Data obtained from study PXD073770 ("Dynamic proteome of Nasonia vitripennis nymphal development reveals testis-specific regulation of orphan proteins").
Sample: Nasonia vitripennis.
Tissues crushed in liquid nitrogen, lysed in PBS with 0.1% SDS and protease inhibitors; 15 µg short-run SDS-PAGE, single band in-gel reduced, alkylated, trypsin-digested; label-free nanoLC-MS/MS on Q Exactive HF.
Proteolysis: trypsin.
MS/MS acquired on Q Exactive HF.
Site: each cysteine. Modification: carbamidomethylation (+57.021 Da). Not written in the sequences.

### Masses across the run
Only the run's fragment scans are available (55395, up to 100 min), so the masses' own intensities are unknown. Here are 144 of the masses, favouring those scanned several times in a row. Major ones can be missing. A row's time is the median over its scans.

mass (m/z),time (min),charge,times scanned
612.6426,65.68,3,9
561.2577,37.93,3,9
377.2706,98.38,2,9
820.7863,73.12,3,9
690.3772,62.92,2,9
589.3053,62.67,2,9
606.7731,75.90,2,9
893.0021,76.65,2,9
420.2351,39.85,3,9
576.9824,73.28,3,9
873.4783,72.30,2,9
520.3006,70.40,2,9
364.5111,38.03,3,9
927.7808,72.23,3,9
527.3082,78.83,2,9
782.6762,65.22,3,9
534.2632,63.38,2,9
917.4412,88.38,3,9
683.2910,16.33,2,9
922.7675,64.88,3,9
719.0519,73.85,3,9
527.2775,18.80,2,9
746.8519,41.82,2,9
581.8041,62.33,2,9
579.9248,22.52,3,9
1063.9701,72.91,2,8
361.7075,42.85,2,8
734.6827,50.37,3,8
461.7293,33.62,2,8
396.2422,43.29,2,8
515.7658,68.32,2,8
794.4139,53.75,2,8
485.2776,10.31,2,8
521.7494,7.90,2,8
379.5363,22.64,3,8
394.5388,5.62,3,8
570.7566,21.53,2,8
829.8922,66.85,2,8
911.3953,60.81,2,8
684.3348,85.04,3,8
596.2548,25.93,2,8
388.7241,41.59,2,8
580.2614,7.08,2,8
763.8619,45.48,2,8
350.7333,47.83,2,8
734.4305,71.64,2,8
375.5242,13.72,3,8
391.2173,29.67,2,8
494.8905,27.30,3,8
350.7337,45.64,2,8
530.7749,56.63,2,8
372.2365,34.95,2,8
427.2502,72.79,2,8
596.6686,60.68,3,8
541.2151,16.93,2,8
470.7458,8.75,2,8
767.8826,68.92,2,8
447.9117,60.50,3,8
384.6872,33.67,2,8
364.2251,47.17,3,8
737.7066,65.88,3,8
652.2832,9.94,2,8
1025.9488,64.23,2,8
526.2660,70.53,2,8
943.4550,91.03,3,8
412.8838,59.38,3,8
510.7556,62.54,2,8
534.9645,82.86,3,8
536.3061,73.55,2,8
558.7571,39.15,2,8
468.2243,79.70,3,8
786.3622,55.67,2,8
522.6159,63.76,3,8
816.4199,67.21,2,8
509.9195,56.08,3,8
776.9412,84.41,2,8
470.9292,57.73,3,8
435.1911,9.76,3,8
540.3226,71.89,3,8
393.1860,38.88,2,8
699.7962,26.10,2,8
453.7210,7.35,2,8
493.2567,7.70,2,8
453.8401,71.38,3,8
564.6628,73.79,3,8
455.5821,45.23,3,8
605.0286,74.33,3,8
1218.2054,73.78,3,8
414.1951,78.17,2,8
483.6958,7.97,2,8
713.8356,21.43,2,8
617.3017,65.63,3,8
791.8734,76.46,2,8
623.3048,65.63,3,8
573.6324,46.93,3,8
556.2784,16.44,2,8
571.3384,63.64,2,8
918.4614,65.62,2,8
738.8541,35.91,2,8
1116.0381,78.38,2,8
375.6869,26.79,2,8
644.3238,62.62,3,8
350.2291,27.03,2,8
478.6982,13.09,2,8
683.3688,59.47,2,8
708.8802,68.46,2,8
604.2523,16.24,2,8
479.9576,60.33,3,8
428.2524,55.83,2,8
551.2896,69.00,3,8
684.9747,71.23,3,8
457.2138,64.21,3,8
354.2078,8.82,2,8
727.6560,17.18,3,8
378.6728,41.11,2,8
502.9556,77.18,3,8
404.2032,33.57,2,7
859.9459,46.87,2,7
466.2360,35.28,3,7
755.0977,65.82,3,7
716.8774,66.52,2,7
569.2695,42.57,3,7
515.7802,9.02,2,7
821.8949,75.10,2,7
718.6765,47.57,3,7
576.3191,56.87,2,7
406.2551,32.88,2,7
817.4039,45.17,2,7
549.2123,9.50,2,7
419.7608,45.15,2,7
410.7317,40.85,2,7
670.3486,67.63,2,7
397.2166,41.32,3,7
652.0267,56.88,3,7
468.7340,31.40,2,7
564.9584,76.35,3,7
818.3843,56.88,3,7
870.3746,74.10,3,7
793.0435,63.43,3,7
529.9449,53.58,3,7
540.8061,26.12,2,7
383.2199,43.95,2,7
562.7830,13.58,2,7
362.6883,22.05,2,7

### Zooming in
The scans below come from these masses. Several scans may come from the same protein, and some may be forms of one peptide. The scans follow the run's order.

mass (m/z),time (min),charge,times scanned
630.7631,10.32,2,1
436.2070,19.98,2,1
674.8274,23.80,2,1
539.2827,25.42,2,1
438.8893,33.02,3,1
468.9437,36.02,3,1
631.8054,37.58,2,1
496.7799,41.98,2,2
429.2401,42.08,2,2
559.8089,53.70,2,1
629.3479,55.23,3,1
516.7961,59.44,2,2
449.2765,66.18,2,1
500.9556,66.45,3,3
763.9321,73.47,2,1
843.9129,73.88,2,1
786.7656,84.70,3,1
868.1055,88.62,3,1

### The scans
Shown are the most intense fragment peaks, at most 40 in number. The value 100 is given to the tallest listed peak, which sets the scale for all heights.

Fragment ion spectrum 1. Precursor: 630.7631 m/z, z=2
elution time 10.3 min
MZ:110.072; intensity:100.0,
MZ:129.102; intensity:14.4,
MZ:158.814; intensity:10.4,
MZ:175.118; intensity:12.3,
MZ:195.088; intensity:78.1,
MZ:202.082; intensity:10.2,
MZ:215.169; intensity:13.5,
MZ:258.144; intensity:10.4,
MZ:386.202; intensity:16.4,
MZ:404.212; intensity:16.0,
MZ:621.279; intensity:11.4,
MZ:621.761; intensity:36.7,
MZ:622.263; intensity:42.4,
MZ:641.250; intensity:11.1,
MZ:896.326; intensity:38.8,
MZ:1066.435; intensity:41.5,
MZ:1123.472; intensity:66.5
Peak annotations:
y1	175.118
y5	621.279
y7	896.326
y9	1066.435
y10	1123.472
b2	195.088
parent-H2O 2+	621.761
parent-NH3 2+	622.263
imm H	110.072
What it could be:
1) HGGICDCQASR (confidence 99%)
Protein: Mitochondrial-processing peptidase subunit alpha (100120518, A0A7M6W5R0)

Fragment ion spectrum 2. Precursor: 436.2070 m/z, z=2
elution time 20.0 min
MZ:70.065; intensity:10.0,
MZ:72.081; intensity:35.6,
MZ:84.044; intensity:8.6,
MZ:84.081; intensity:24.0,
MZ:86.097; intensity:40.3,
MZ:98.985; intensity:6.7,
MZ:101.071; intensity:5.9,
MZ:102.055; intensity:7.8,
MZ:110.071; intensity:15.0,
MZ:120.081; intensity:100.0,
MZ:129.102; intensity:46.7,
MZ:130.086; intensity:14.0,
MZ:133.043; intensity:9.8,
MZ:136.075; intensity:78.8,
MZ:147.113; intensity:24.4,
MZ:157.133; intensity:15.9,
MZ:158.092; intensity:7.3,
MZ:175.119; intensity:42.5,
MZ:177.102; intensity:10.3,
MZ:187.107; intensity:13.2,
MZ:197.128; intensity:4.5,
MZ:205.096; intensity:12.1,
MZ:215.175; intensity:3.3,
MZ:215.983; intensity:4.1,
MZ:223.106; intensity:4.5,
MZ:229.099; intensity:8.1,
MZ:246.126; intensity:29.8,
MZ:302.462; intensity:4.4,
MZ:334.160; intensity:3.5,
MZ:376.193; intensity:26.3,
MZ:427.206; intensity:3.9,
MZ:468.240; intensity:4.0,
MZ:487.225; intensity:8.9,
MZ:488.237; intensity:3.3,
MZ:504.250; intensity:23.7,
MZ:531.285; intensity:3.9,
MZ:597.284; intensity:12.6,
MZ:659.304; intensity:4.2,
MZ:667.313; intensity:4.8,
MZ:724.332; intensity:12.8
Peak annotations:
y1	175.119
y3	376.193
y4	504.250
y5	667.313
y5 2+	334.160
y6	724.332
b2	205.096
y1-NH3	158.092
y4-NH3	487.225
a2	177.102
imm Q-NH3	84.044
imm Q	101.071
imm F	120.081
imm Y	136.075
What it could be:
1) FGYQSNR (confidence 99%)
Protein: alpha-glucosidase (100122024, A0A7M6W5M2)

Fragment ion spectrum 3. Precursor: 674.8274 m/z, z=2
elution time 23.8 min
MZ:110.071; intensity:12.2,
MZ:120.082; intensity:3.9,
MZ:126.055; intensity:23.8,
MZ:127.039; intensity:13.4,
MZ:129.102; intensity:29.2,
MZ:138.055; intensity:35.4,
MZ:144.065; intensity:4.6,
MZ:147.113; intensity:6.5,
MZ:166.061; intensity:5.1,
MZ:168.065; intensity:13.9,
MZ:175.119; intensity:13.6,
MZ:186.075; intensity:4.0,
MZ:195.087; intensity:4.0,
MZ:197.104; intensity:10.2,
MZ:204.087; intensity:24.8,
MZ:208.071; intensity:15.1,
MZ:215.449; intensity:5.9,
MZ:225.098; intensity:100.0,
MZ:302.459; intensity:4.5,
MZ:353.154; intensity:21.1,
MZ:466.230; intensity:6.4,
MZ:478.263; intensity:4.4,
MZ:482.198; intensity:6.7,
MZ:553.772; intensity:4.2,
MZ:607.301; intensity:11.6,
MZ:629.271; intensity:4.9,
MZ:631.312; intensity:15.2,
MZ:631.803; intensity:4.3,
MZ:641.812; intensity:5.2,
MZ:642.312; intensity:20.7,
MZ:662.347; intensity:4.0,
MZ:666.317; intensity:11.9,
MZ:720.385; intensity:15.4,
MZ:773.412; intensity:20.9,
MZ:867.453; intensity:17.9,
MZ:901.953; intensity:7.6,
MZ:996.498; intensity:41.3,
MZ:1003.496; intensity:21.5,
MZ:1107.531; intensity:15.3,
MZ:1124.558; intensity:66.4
Peak annotations:
y1	175.119
y4	478.263
y5	607.301
y6	720.385
y7	867.453
y8	996.498
y9	1124.558
y10 2+	631.312
b2	225.098
b3	353.154
b4	482.198
b5	629.271
y9-NH3	1107.531
y9-H2O 2+	553.772
a2	197.104
parent-NH3 2+	666.317
imm H	110.071
imm F	120.082
What it could be:
1) SHQEFIETTTR (confidence 99%)
Protein: Isoleucine--tRNA ligase, cytoplasmic (100119155, A0A7M7GD49)

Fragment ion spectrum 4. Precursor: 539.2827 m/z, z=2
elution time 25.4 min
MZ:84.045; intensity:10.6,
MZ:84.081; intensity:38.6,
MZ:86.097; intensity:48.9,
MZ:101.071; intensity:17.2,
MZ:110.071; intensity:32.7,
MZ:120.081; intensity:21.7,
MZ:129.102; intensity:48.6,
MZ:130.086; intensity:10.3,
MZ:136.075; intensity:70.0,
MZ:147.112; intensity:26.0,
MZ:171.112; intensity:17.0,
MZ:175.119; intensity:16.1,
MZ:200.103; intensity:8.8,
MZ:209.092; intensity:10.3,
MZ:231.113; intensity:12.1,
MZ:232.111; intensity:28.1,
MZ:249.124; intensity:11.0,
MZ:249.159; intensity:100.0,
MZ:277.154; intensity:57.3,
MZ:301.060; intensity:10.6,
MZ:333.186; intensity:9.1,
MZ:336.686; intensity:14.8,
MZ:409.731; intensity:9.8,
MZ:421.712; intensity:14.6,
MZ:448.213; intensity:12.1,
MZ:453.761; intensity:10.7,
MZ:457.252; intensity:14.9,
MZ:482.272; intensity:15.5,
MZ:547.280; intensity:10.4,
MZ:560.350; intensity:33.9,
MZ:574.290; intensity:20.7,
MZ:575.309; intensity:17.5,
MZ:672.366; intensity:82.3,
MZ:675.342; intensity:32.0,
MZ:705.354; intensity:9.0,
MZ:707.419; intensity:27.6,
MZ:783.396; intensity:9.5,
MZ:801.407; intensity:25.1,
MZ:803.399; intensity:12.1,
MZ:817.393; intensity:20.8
Peak annotations:
y1	147.112
y7	575.309
y8	672.366
y8 2+	336.686
y9	801.407
b2	277.154
y1-H2O	129.102
y1-NH3	130.086
y9-H2O	783.396
a2	249.159
imm E-H2O	84.045
imm K-NH3	84.081
imm L/I	86.097
imm Y	136.075
What it could be:
1) YLEPGSAAAAK (confidence 90%)
Protein: Isoleucine--tRNA ligase, cytoplasmic (100119155, A0A7M7GD49)
Apparently also in the isolation window: EFQGAVDSAR (2+), giving y1 175.119, y3 333.186, y4 448.213, y5 547.280, y7 675.342, y8 803.399

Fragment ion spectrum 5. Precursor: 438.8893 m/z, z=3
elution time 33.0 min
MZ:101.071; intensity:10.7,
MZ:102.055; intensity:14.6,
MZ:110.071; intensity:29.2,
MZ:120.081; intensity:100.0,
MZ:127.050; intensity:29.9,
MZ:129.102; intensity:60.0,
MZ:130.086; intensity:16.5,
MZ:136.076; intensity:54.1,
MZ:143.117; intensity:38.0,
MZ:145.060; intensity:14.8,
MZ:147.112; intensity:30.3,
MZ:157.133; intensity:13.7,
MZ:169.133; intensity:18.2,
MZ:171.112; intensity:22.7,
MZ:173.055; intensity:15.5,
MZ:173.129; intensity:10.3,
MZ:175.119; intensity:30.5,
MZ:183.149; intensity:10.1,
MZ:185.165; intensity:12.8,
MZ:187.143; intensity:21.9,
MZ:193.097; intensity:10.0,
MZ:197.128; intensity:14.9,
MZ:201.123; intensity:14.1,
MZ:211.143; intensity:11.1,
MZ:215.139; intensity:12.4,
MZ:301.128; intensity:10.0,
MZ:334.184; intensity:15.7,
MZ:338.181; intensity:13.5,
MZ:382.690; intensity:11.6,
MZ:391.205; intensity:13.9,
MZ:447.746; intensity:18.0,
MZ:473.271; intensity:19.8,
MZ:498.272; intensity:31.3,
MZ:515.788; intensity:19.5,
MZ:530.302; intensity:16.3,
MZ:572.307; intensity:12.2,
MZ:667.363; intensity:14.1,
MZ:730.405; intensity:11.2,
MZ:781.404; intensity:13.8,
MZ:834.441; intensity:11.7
Peak annotations:
y1	175.119
y4	530.302
y5	667.363
y5 2+	334.184
y6	781.404
y6 2+	391.205
y7 2+	447.746
y8 2+	498.272
b2	173.055
y6-NH3 2+	382.690
a2	145.060
imm Q	101.071
imm H	110.071
imm F	120.081
What it could be:
1) GDFTLNHQNLR (confidence 99%)
Protein: Isoleucine--tRNA ligase, cytoplasmic (100119155, A0A7M7GD49)

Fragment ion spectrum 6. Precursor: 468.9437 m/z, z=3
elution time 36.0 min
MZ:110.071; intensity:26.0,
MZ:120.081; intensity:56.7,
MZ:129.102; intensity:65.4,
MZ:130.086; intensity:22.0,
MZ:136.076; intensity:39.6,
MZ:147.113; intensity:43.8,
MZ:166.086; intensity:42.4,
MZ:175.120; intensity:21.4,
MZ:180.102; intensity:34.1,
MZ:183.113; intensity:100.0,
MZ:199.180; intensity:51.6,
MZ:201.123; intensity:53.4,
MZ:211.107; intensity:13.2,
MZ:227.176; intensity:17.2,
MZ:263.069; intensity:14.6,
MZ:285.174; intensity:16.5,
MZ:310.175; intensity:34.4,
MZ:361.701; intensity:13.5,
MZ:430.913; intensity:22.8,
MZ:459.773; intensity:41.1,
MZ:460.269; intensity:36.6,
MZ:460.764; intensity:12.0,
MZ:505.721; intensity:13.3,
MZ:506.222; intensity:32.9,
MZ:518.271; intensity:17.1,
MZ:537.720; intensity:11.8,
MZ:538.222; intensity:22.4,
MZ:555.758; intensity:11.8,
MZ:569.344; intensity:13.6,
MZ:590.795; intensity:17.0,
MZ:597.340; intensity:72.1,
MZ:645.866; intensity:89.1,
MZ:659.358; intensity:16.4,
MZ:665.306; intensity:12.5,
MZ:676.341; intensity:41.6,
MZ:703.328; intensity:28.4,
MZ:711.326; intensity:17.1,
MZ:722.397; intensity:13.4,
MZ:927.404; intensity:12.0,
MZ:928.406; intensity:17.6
Peak annotations:
y1	175.120
y5	569.344
y5 2+	285.174
y11 2+	597.340
y12 2+	645.866
y12 3+	430.913
What it could be:
1) IPSVRPGQPPLSR with an M+1 precursor (confidence 75%)
Protein: Isoleucine--tRNA ligase, cytoplasmic (100119155, A0A7M7GD49), if the peptide is right

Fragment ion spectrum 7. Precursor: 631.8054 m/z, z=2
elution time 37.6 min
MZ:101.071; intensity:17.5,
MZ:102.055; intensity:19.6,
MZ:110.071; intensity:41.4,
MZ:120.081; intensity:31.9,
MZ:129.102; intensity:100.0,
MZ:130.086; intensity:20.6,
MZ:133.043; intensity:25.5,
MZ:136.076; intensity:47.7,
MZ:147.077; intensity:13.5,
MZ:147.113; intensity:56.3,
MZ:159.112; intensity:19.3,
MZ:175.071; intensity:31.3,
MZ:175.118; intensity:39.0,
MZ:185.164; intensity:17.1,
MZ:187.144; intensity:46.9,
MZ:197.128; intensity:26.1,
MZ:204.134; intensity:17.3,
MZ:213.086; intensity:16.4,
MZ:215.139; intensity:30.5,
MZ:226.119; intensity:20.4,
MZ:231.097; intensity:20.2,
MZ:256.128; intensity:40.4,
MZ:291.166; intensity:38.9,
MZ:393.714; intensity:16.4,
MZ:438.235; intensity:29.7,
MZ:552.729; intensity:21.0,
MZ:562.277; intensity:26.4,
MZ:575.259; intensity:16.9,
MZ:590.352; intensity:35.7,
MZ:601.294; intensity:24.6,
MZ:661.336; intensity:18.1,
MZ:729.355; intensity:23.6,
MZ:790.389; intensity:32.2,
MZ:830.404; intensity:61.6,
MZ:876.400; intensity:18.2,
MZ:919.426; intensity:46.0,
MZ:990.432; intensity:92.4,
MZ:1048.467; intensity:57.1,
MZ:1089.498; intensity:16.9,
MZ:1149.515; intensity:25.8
Peak annotations:
y1	175.118
y4	562.277
y5	661.336
y6	790.389
y7	919.426
y8	1048.467
y9	1149.515
y9 2+	575.259
b2	215.139
b2-H2O	197.128
a2	187.144
imm E	102.055
imm C(cam)	133.043
What it could be:
1) ITEEEVNICR (confidence 99%)
Protein: Mitochondrial-processing peptidase subunit alpha (100120518, A0A7M6W5R0)
Apparently also in the isolation window: SSVCTQYFSGK (2+), giving y1 147.113, b2 175.071, y2 204.134, y3 291.166, y4 438.235, y5 601.294, y6 729.355, y7 830.404, y8 990.432, y9 1089.498

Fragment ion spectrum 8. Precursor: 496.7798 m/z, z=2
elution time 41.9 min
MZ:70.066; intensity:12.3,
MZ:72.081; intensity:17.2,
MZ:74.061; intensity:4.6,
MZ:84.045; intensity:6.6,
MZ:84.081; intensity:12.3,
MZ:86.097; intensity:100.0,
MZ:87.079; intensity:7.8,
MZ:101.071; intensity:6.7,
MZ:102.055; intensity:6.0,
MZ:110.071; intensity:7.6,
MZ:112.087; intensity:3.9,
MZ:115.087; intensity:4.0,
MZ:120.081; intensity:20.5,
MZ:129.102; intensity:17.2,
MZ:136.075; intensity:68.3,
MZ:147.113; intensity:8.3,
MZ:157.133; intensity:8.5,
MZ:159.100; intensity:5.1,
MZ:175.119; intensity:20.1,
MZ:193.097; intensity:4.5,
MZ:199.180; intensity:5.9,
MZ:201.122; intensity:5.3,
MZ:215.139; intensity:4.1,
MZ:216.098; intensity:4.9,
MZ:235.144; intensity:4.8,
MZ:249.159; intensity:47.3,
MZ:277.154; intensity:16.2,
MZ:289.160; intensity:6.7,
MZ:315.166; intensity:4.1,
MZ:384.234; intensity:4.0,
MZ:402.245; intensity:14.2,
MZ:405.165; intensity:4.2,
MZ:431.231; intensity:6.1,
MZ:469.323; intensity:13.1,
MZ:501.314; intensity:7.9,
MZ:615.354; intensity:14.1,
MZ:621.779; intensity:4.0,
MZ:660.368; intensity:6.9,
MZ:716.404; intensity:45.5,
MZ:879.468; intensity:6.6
Peak annotations:
y1	175.119
y2	289.160
y3	402.245
y4	501.314
y5	615.354
y6	716.404
y7	879.468
b2	277.154
y3-H2O	384.234
y7-H2O 2+	431.231
a2	249.159
internal-TN	216.098
internal-TNV	315.166
imm V	72.081
imm T	74.061
imm L/I	86.097
imm R-NH3	112.087
imm Y	136.075
What it could be:
1) LYTNVLNR (confidence 99%)
Protein: Mitochondrial-processing peptidase subunit alpha (100120518, A0A7M6W5R0)

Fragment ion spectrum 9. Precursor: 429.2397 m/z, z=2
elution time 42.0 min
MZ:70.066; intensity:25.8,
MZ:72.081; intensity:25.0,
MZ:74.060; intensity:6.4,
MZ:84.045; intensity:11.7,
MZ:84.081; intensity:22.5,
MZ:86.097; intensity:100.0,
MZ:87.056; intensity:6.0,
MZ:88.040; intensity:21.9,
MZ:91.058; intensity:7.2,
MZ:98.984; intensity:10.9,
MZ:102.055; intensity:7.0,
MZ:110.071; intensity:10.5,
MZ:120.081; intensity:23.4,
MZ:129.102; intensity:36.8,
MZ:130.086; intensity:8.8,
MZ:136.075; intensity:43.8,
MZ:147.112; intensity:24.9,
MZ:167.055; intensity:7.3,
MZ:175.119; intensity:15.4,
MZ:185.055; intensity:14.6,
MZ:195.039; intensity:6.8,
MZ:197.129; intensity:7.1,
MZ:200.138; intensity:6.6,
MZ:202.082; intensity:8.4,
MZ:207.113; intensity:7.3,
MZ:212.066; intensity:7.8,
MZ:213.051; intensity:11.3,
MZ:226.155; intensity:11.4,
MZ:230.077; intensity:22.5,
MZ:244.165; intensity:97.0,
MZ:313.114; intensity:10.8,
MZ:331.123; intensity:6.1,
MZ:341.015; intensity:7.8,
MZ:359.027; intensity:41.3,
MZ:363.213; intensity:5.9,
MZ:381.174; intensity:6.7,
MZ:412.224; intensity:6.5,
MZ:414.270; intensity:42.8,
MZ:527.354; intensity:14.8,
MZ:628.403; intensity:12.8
Peak annotations:
y1	147.112
y2	244.165
y4	414.270
y5	527.354
y6	628.403
b2	230.077
b3	331.123
y1-H2O	129.102
y1-NH3	130.086
y2-H2O	226.155
y7-NH3 2+	363.213
b2-H2O	212.066
b2-NH3	213.051
b3-H2O	313.114
a1	88.040
a2	202.082
imm P	70.066
imm T	74.060
imm K-NH3	84.081
imm L/I	86.097
imm N	87.056
What it could be:
1) DNTLGLPK (confidence 99%)
Protein: Mitochondrial-processing peptidase subunit alpha (100120518, A0A7M6W5R0)

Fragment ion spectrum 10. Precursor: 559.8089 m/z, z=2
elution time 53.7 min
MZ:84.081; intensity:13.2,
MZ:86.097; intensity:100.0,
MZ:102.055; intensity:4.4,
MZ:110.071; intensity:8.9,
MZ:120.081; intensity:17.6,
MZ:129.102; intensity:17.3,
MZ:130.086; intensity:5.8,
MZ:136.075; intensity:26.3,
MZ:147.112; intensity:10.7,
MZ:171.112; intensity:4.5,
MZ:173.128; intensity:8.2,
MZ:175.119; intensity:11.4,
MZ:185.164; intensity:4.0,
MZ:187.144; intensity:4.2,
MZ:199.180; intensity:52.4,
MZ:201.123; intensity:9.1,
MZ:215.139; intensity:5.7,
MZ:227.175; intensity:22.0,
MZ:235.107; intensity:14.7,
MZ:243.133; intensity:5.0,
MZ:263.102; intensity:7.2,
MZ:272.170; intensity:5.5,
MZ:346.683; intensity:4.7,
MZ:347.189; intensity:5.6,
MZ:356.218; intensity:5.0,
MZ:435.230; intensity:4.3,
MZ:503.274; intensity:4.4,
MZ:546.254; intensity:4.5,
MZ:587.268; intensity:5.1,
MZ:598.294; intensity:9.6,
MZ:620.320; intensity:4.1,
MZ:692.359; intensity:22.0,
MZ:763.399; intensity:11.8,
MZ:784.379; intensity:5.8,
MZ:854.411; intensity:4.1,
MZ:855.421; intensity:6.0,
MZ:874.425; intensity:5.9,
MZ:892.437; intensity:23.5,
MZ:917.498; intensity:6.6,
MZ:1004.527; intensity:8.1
Peak annotations:
y1	147.112
y3	347.189
y6	692.359
y6 2+	346.683
y7	763.399
y8	892.437
b2	227.175
b3	356.218
y1-H2O	129.102
y1-NH3	130.086
y8-H2O	874.425
a2	199.180
internal-LE-CO	215.139
internal-LE	243.133
internal-PTFAE	546.254
imm K-NH3	84.081
imm L/I	86.097
imm E	102.055
imm F	120.081
What it could be:
1) LLEAPTFAEK (confidence 99%)
Protein: Uncharacterized protein (100122059, A0A7M7GFJ7)

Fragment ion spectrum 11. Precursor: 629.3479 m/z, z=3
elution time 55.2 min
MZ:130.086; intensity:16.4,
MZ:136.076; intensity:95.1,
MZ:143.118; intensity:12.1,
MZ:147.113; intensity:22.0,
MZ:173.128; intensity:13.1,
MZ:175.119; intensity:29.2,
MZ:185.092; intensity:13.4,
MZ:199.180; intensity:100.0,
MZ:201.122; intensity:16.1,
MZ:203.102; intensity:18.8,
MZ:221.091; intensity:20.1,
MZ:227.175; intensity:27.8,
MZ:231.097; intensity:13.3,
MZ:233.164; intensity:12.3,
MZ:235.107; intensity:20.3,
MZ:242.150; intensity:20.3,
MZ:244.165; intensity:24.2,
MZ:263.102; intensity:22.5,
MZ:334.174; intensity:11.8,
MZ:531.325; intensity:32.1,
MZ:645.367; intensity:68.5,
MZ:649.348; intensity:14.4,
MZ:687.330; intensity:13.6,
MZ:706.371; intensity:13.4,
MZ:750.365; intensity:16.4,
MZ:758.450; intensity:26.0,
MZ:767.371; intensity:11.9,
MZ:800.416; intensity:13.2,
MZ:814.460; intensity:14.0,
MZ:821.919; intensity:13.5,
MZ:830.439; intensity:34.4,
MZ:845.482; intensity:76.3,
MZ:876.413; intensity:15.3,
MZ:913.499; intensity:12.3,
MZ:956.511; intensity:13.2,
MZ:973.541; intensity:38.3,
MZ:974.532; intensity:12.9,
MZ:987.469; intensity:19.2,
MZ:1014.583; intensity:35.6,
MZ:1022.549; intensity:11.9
Peak annotations:
y1	175.119
y5	531.325
y6	645.367
y7	758.450
y8	845.482
y9	973.541
y15 2+	830.439
b2	227.175
b7	800.416
b8	913.499
y9-NH3	956.511
y15-NH3 2+	821.919
a2	199.180
internal-SL-CO	173.128
internal-SL	201.122
internal-IQ	242.150
What it could be:
1) LIDDKTNIQSLNGSLVR (confidence 99%)
Protein: Isoleucine--tRNA ligase, cytoplasmic (100119155, A0A7M7GD49)

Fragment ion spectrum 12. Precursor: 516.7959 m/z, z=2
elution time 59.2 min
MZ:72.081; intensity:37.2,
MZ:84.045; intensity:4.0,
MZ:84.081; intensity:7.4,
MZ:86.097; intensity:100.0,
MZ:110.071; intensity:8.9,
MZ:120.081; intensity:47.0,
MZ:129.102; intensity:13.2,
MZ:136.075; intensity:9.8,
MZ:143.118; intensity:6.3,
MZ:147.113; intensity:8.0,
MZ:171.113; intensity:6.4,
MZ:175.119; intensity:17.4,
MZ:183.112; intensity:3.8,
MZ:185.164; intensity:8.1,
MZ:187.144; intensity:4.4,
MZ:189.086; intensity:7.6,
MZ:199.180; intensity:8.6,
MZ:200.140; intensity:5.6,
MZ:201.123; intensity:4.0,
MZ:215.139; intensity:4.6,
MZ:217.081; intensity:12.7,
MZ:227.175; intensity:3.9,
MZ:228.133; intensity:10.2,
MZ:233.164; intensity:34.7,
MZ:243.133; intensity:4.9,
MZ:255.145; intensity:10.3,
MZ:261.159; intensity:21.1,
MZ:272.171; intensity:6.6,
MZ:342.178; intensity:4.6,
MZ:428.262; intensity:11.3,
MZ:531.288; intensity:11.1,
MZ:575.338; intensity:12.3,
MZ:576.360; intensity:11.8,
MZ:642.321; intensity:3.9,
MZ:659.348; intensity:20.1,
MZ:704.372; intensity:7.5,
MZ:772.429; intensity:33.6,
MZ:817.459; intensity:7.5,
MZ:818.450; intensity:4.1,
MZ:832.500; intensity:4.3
Peak annotations:
y1	175.119
y4	531.288
y5	659.348
y6	772.429
b2	261.159
y5-NH3	642.321
a2	233.164
internal-LL-CO	199.180
internal-NI-CO	200.140
internal-IE-CO	215.139
internal-LL	227.175
internal-NI	228.133
internal-IE	243.133
imm E-H2O	84.045
imm L/I	86.097
imm F	120.081
What it could be:
1) FLLQNIER (confidence 99%)
Protein: Isoleucine--tRNA ligase, cytoplasmic (100119155, A0A7M7GD49)

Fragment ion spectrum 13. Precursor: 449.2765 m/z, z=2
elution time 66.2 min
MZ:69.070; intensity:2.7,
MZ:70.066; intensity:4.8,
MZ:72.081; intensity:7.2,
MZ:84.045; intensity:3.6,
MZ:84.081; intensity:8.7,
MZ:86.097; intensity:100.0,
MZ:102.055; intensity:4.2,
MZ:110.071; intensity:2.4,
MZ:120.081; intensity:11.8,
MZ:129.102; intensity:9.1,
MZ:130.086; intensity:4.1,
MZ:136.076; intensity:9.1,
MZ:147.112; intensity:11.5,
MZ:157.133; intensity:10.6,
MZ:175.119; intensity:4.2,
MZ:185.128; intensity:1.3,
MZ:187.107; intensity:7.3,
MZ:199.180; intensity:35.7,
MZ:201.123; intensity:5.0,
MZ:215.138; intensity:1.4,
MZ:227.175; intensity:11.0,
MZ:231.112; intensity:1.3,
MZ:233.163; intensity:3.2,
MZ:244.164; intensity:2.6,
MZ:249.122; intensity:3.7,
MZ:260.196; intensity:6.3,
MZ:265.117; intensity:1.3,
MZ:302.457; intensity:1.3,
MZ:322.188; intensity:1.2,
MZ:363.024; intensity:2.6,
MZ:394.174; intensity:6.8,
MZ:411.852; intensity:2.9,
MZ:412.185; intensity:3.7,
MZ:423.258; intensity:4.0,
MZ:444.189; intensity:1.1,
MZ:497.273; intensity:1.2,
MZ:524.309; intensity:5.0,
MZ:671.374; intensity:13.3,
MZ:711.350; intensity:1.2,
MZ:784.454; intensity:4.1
Peak annotations:
y1	147.112
y2	260.196
y3	423.258
y4	524.309
y5	671.374
y6	784.454
b2	227.175
y1-H2O	129.102
y1-NH3	130.086
a2	199.180
internal-FT-H2O	231.112
internal-FT	249.122
internal-TY	265.117
internal-FTY-H2O	394.174
internal-FTY	412.185
imm K-NH3	84.081
imm L/I	86.097
imm F	120.081
imm Y	136.076
What it could be:
1) ILFTYLK (confidence 99%)
Protein: Mitochondrial-processing peptidase subunit alpha (100120518, A0A7M6W5R0)

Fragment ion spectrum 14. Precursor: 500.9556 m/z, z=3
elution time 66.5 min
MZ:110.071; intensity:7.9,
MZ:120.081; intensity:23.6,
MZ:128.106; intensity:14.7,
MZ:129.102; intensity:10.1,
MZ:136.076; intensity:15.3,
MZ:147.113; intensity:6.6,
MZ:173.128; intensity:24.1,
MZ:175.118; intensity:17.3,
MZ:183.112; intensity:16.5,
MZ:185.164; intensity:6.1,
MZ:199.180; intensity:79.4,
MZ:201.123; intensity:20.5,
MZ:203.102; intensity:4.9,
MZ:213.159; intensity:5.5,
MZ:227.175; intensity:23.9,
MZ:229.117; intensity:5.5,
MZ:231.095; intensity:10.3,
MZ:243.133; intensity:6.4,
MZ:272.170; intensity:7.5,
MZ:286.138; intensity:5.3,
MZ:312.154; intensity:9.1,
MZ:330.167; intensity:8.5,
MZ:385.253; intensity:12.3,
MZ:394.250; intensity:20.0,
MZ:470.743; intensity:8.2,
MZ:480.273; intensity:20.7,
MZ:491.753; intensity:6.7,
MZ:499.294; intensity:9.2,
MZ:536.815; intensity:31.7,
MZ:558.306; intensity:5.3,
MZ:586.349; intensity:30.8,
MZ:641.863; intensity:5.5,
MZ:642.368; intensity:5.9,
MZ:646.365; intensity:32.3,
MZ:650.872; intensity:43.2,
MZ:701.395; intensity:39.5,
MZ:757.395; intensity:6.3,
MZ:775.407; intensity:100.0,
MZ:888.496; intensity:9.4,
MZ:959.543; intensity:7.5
Peak annotations:
y1	175.118
y2	272.170
y6 2+	394.250
y8	959.543
y8 2+	480.273
y9 2+	536.815
y10 2+	586.349
y11 2+	650.872
y12 2+	701.395
b2	201.123
b3	330.167
y11-H2O 2+	641.863
b2-H2O	183.112
b3-H2O	312.154
a2	173.128
internal-VL-CO	185.164
internal-TE-CO	203.102
internal-VL	213.159
internal-EV	229.117
internal-TE	231.095
internal-LGD	286.138
imm F	120.081
y11-H2O 2+ M+1	642.368
What it could be:
1) VTEVLGDIVFRPR (confidence 99%)
Protein: Mitochondrial-processing peptidase subunit alpha (100120518, A0A7M6W5R0)

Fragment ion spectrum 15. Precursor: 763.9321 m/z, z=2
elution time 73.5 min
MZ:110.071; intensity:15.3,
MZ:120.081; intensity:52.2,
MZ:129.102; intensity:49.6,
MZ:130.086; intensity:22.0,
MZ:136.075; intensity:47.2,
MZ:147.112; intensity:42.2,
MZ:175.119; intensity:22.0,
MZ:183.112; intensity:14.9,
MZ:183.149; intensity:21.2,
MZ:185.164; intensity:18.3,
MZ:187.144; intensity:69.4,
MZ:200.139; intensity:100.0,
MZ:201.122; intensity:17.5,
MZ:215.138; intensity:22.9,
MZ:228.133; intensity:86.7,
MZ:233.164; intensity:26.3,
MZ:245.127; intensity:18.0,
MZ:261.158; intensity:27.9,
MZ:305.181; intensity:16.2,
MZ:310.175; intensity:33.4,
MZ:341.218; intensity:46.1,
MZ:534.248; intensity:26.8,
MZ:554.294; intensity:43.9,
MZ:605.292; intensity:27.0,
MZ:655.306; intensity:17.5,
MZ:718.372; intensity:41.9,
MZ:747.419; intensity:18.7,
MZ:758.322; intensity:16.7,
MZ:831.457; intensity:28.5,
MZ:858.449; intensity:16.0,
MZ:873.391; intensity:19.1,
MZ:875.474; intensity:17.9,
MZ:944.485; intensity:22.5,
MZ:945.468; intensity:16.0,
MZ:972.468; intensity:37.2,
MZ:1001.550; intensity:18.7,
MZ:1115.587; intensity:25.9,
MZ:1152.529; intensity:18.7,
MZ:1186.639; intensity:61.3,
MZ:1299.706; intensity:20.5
Peak annotations:
y1	147.112
y5	534.248
y6	605.292
y7	718.372
y8	831.457
y10	1001.550
y11	1115.587
y12	1186.639
y13	1299.706
b2	228.133
b3	341.218
y1-H2O	129.102
y1-NH3	130.086
a2	200.139
What it could be:
1) NLIANGLILASDGQK (confidence 99%)
Protein: Isoleucine--tRNA ligase, cytoplasmic (100119155, A0A7M7GD49)

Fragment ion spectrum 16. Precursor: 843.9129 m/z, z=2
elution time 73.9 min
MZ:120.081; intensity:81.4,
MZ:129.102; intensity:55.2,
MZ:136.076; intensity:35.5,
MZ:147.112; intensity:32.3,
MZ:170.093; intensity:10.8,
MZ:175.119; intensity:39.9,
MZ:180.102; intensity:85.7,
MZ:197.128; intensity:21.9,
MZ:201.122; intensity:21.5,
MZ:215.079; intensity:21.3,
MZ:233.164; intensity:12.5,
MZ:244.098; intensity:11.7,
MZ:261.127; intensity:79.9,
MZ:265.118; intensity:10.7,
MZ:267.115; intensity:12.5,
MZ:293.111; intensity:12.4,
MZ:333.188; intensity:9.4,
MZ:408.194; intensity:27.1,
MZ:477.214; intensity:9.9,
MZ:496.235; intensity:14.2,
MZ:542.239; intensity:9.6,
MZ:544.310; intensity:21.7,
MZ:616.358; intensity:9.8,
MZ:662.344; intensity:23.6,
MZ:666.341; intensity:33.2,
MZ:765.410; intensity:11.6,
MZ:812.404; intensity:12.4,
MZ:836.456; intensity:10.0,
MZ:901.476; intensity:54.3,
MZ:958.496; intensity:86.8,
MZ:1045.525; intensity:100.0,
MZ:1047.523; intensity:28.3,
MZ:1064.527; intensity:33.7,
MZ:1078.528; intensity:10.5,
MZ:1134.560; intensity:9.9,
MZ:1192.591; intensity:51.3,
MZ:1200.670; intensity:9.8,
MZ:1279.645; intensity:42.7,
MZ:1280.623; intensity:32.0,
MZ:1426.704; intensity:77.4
Peak annotations:
y1	175.119
y3	333.188
y6	662.344
y9	901.476
y10	958.496
y11	1045.525
y12	1192.591
y13	1279.645
y14	1426.704
b2	261.127
b3	408.194
b2-CH4SO	197.128
b4-H2O	477.214
internal-LS	201.122
imm F	120.081
What it could be:
1) IM[Oxidation]FSFSGPAASELSAR (confidence 99%)
Protein: Isoleucine--tRNA ligase, cytoplasmic (100119155, A0A7M7GD49)

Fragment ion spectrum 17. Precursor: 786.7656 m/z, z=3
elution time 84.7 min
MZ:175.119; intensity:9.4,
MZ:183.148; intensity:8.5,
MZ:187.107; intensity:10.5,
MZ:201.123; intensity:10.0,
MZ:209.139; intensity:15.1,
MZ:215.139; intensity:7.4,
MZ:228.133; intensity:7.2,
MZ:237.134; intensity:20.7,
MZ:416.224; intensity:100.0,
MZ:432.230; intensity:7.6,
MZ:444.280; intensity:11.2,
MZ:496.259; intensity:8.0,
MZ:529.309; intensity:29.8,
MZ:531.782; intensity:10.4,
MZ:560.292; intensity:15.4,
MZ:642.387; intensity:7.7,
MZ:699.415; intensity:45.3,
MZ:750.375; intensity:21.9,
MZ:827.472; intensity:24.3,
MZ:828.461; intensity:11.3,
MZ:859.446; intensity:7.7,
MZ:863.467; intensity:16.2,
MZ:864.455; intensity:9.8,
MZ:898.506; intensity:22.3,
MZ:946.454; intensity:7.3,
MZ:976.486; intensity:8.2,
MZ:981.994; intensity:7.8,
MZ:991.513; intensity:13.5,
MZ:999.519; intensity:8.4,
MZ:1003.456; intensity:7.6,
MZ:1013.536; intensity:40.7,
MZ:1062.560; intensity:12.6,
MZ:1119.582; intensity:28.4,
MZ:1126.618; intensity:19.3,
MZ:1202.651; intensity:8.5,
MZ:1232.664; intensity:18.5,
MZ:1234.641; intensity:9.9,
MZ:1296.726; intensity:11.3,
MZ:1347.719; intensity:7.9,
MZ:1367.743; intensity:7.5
Peak annotations:
y1	175.119
y4	416.224
y5	529.309
y6	642.387
y7	699.415
y8	827.472
y9	898.506
y10	1013.536
y11	1126.618
y13	1296.726
y14	1367.743
b2	237.134
b7	750.375
b8	863.467
b8 2+	432.230
b9	991.513
b9 2+	496.259
b10	1062.560
b10 2+	531.782
b11	1119.582
b11 2+	560.292
b12	1232.664
a2	209.139
internal-SI	201.123
internal-IT	215.139
What it could be:
1) HVPSITDIQAGLLDAQGLLPGSR (confidence 99%)
Protein: Mitochondrial-processing peptidase subunit alpha (100120518, A0A7M6W5R0)

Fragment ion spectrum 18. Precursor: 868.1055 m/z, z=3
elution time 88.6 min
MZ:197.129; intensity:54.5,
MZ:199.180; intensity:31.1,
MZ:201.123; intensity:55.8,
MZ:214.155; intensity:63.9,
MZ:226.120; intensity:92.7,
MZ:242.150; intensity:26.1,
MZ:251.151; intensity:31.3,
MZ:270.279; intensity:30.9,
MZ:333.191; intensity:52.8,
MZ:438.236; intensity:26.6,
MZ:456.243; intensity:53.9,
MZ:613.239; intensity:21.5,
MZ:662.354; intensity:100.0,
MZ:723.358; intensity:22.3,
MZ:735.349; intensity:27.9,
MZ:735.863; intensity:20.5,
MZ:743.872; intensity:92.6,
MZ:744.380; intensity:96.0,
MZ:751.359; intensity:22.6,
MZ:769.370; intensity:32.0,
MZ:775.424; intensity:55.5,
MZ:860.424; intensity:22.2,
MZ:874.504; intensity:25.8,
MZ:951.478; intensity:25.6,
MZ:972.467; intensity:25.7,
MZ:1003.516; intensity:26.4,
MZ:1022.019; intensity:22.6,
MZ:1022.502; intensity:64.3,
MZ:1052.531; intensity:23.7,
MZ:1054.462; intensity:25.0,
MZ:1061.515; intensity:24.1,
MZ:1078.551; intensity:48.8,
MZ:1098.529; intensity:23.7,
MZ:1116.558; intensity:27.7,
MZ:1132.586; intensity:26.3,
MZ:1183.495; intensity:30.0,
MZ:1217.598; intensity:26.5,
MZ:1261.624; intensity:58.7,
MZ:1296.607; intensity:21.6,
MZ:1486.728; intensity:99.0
Peak annotations:
y2	333.191
y5	662.354
y6	775.424
y7	874.504
y9	1132.586
y10	1261.624
y12	1486.728
y12 2+	743.872
b4	456.243
b7	769.370
b10	1116.558
b13 2+	735.863
y12-NH3 2+	735.349
b4-H2O	438.236
b7-H2O	751.359
b9-H2O	951.478
b10-H2O	1098.529
internal-SI	201.123
internal-PQ	226.120
y12 2+ M+1	744.380
What it could be:
1) [Acetyl]-GDKLPESISFPQEEEVISELWK (confidence 90%)
Protein: Isoleucine--tRNA ligase, cytoplasmic (100119155, A0A7M7GD49)

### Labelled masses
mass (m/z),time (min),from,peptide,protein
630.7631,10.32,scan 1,HGGICDCQASR,Mitochondrial-processing peptidase subunit alpha (A0A7M6W5R0)
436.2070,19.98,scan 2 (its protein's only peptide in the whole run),FGYQSNR,alpha-glucosidase (A0A7M6W5M2) (rests on one peptide)
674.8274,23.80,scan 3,SHQEFIETTTR,"Isoleucine--tRNA ligase, cytoplasmic (A0A7M7GD49)"
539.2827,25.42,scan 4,YLEPGSAAAAK,"Isoleucine--tRNA ligase, cytoplasmic (A0A7M7GD49)"
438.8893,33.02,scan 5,GDFTLNHQNLR,"Isoleucine--tRNA ligase, cytoplasmic (A0A7M7GD49)"
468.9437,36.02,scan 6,IPSVRPGQPPLSR with an M+1 precursor (uncertain),"Isoleucine--tRNA ligase, cytoplasmic (A0A7M7GD49), if the peptide is right"
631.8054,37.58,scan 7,ITEEEVNICR,Mitochondrial-processing peptidase subunit alpha (A0A7M6W5R0)
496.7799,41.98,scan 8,LYTNVLNR,Mitochondrial-processing peptidase subunit alpha (A0A7M6W5R0)
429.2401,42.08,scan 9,DNTLGLPK,Mitochondrial-processing peptidase subunit alpha (A0A7M6W5R0)
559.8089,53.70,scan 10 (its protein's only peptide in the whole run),LLEAPTFAEK,Uncharacterized protein (A0A7M7GFJ7) (rests on one peptide)
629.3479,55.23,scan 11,LIDDKTNIQSLNGSLVR,"Isoleucine--tRNA ligase, cytoplasmic (A0A7M7GD49)"
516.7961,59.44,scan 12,FLLQNIER,"Isoleucine--tRNA ligase, cytoplasmic (A0A7M7GD49)"
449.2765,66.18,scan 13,ILFTYLK,Mitochondrial-processing peptidase subunit alpha (A0A7M6W5R0)
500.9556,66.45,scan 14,VTEVLGDIVFRPR,Mitochondrial-processing peptidase subunit alpha (A0A7M6W5R0)
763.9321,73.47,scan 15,NLIANGLILASDGQK,"Isoleucine--tRNA ligase, cytoplasmic (A0A7M7GD49)"
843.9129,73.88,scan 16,IM[Oxidation]FSFSGPAASELSAR,"Isoleucine--tRNA ligase, cytoplasmic (A0A7M7GD49)"
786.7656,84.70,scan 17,HVPSITDIQAGLLDAQGLLPGSR,Mitochondrial-processing peptidase subunit alpha (A0A7M6W5R0)
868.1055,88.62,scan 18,[Acetyl]-GDKLPESISFPQEEEVISELWK,"Isoleucine--tRNA ligase, cytoplasmic (A0A7M7GD49)"

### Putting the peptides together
- Scans 1, 7, 8, 9, 13, 14 and 17: 7 peptides of Mitochondrial-processing peptidase subunit alpha (100120518, A0A7M6W5R0). These scans cover residues 143-153, 170-192, 223-230, 244-250, 377-384 and 513-535 of its 542 residues.
- Scans 3, 4, 5, 11, 12, 15, 16 and 18: 8 peptides of Isoleucine--tRNA ligase, cytoplasmic (100119155, A0A7M7GD49). These scans cover residues 2-23, 587-601, 663-670, 789-799, 949-964, 1032-1042, 1168-1184 and 1229-1239 of its 1268 residues. Scan 6 may belong here too.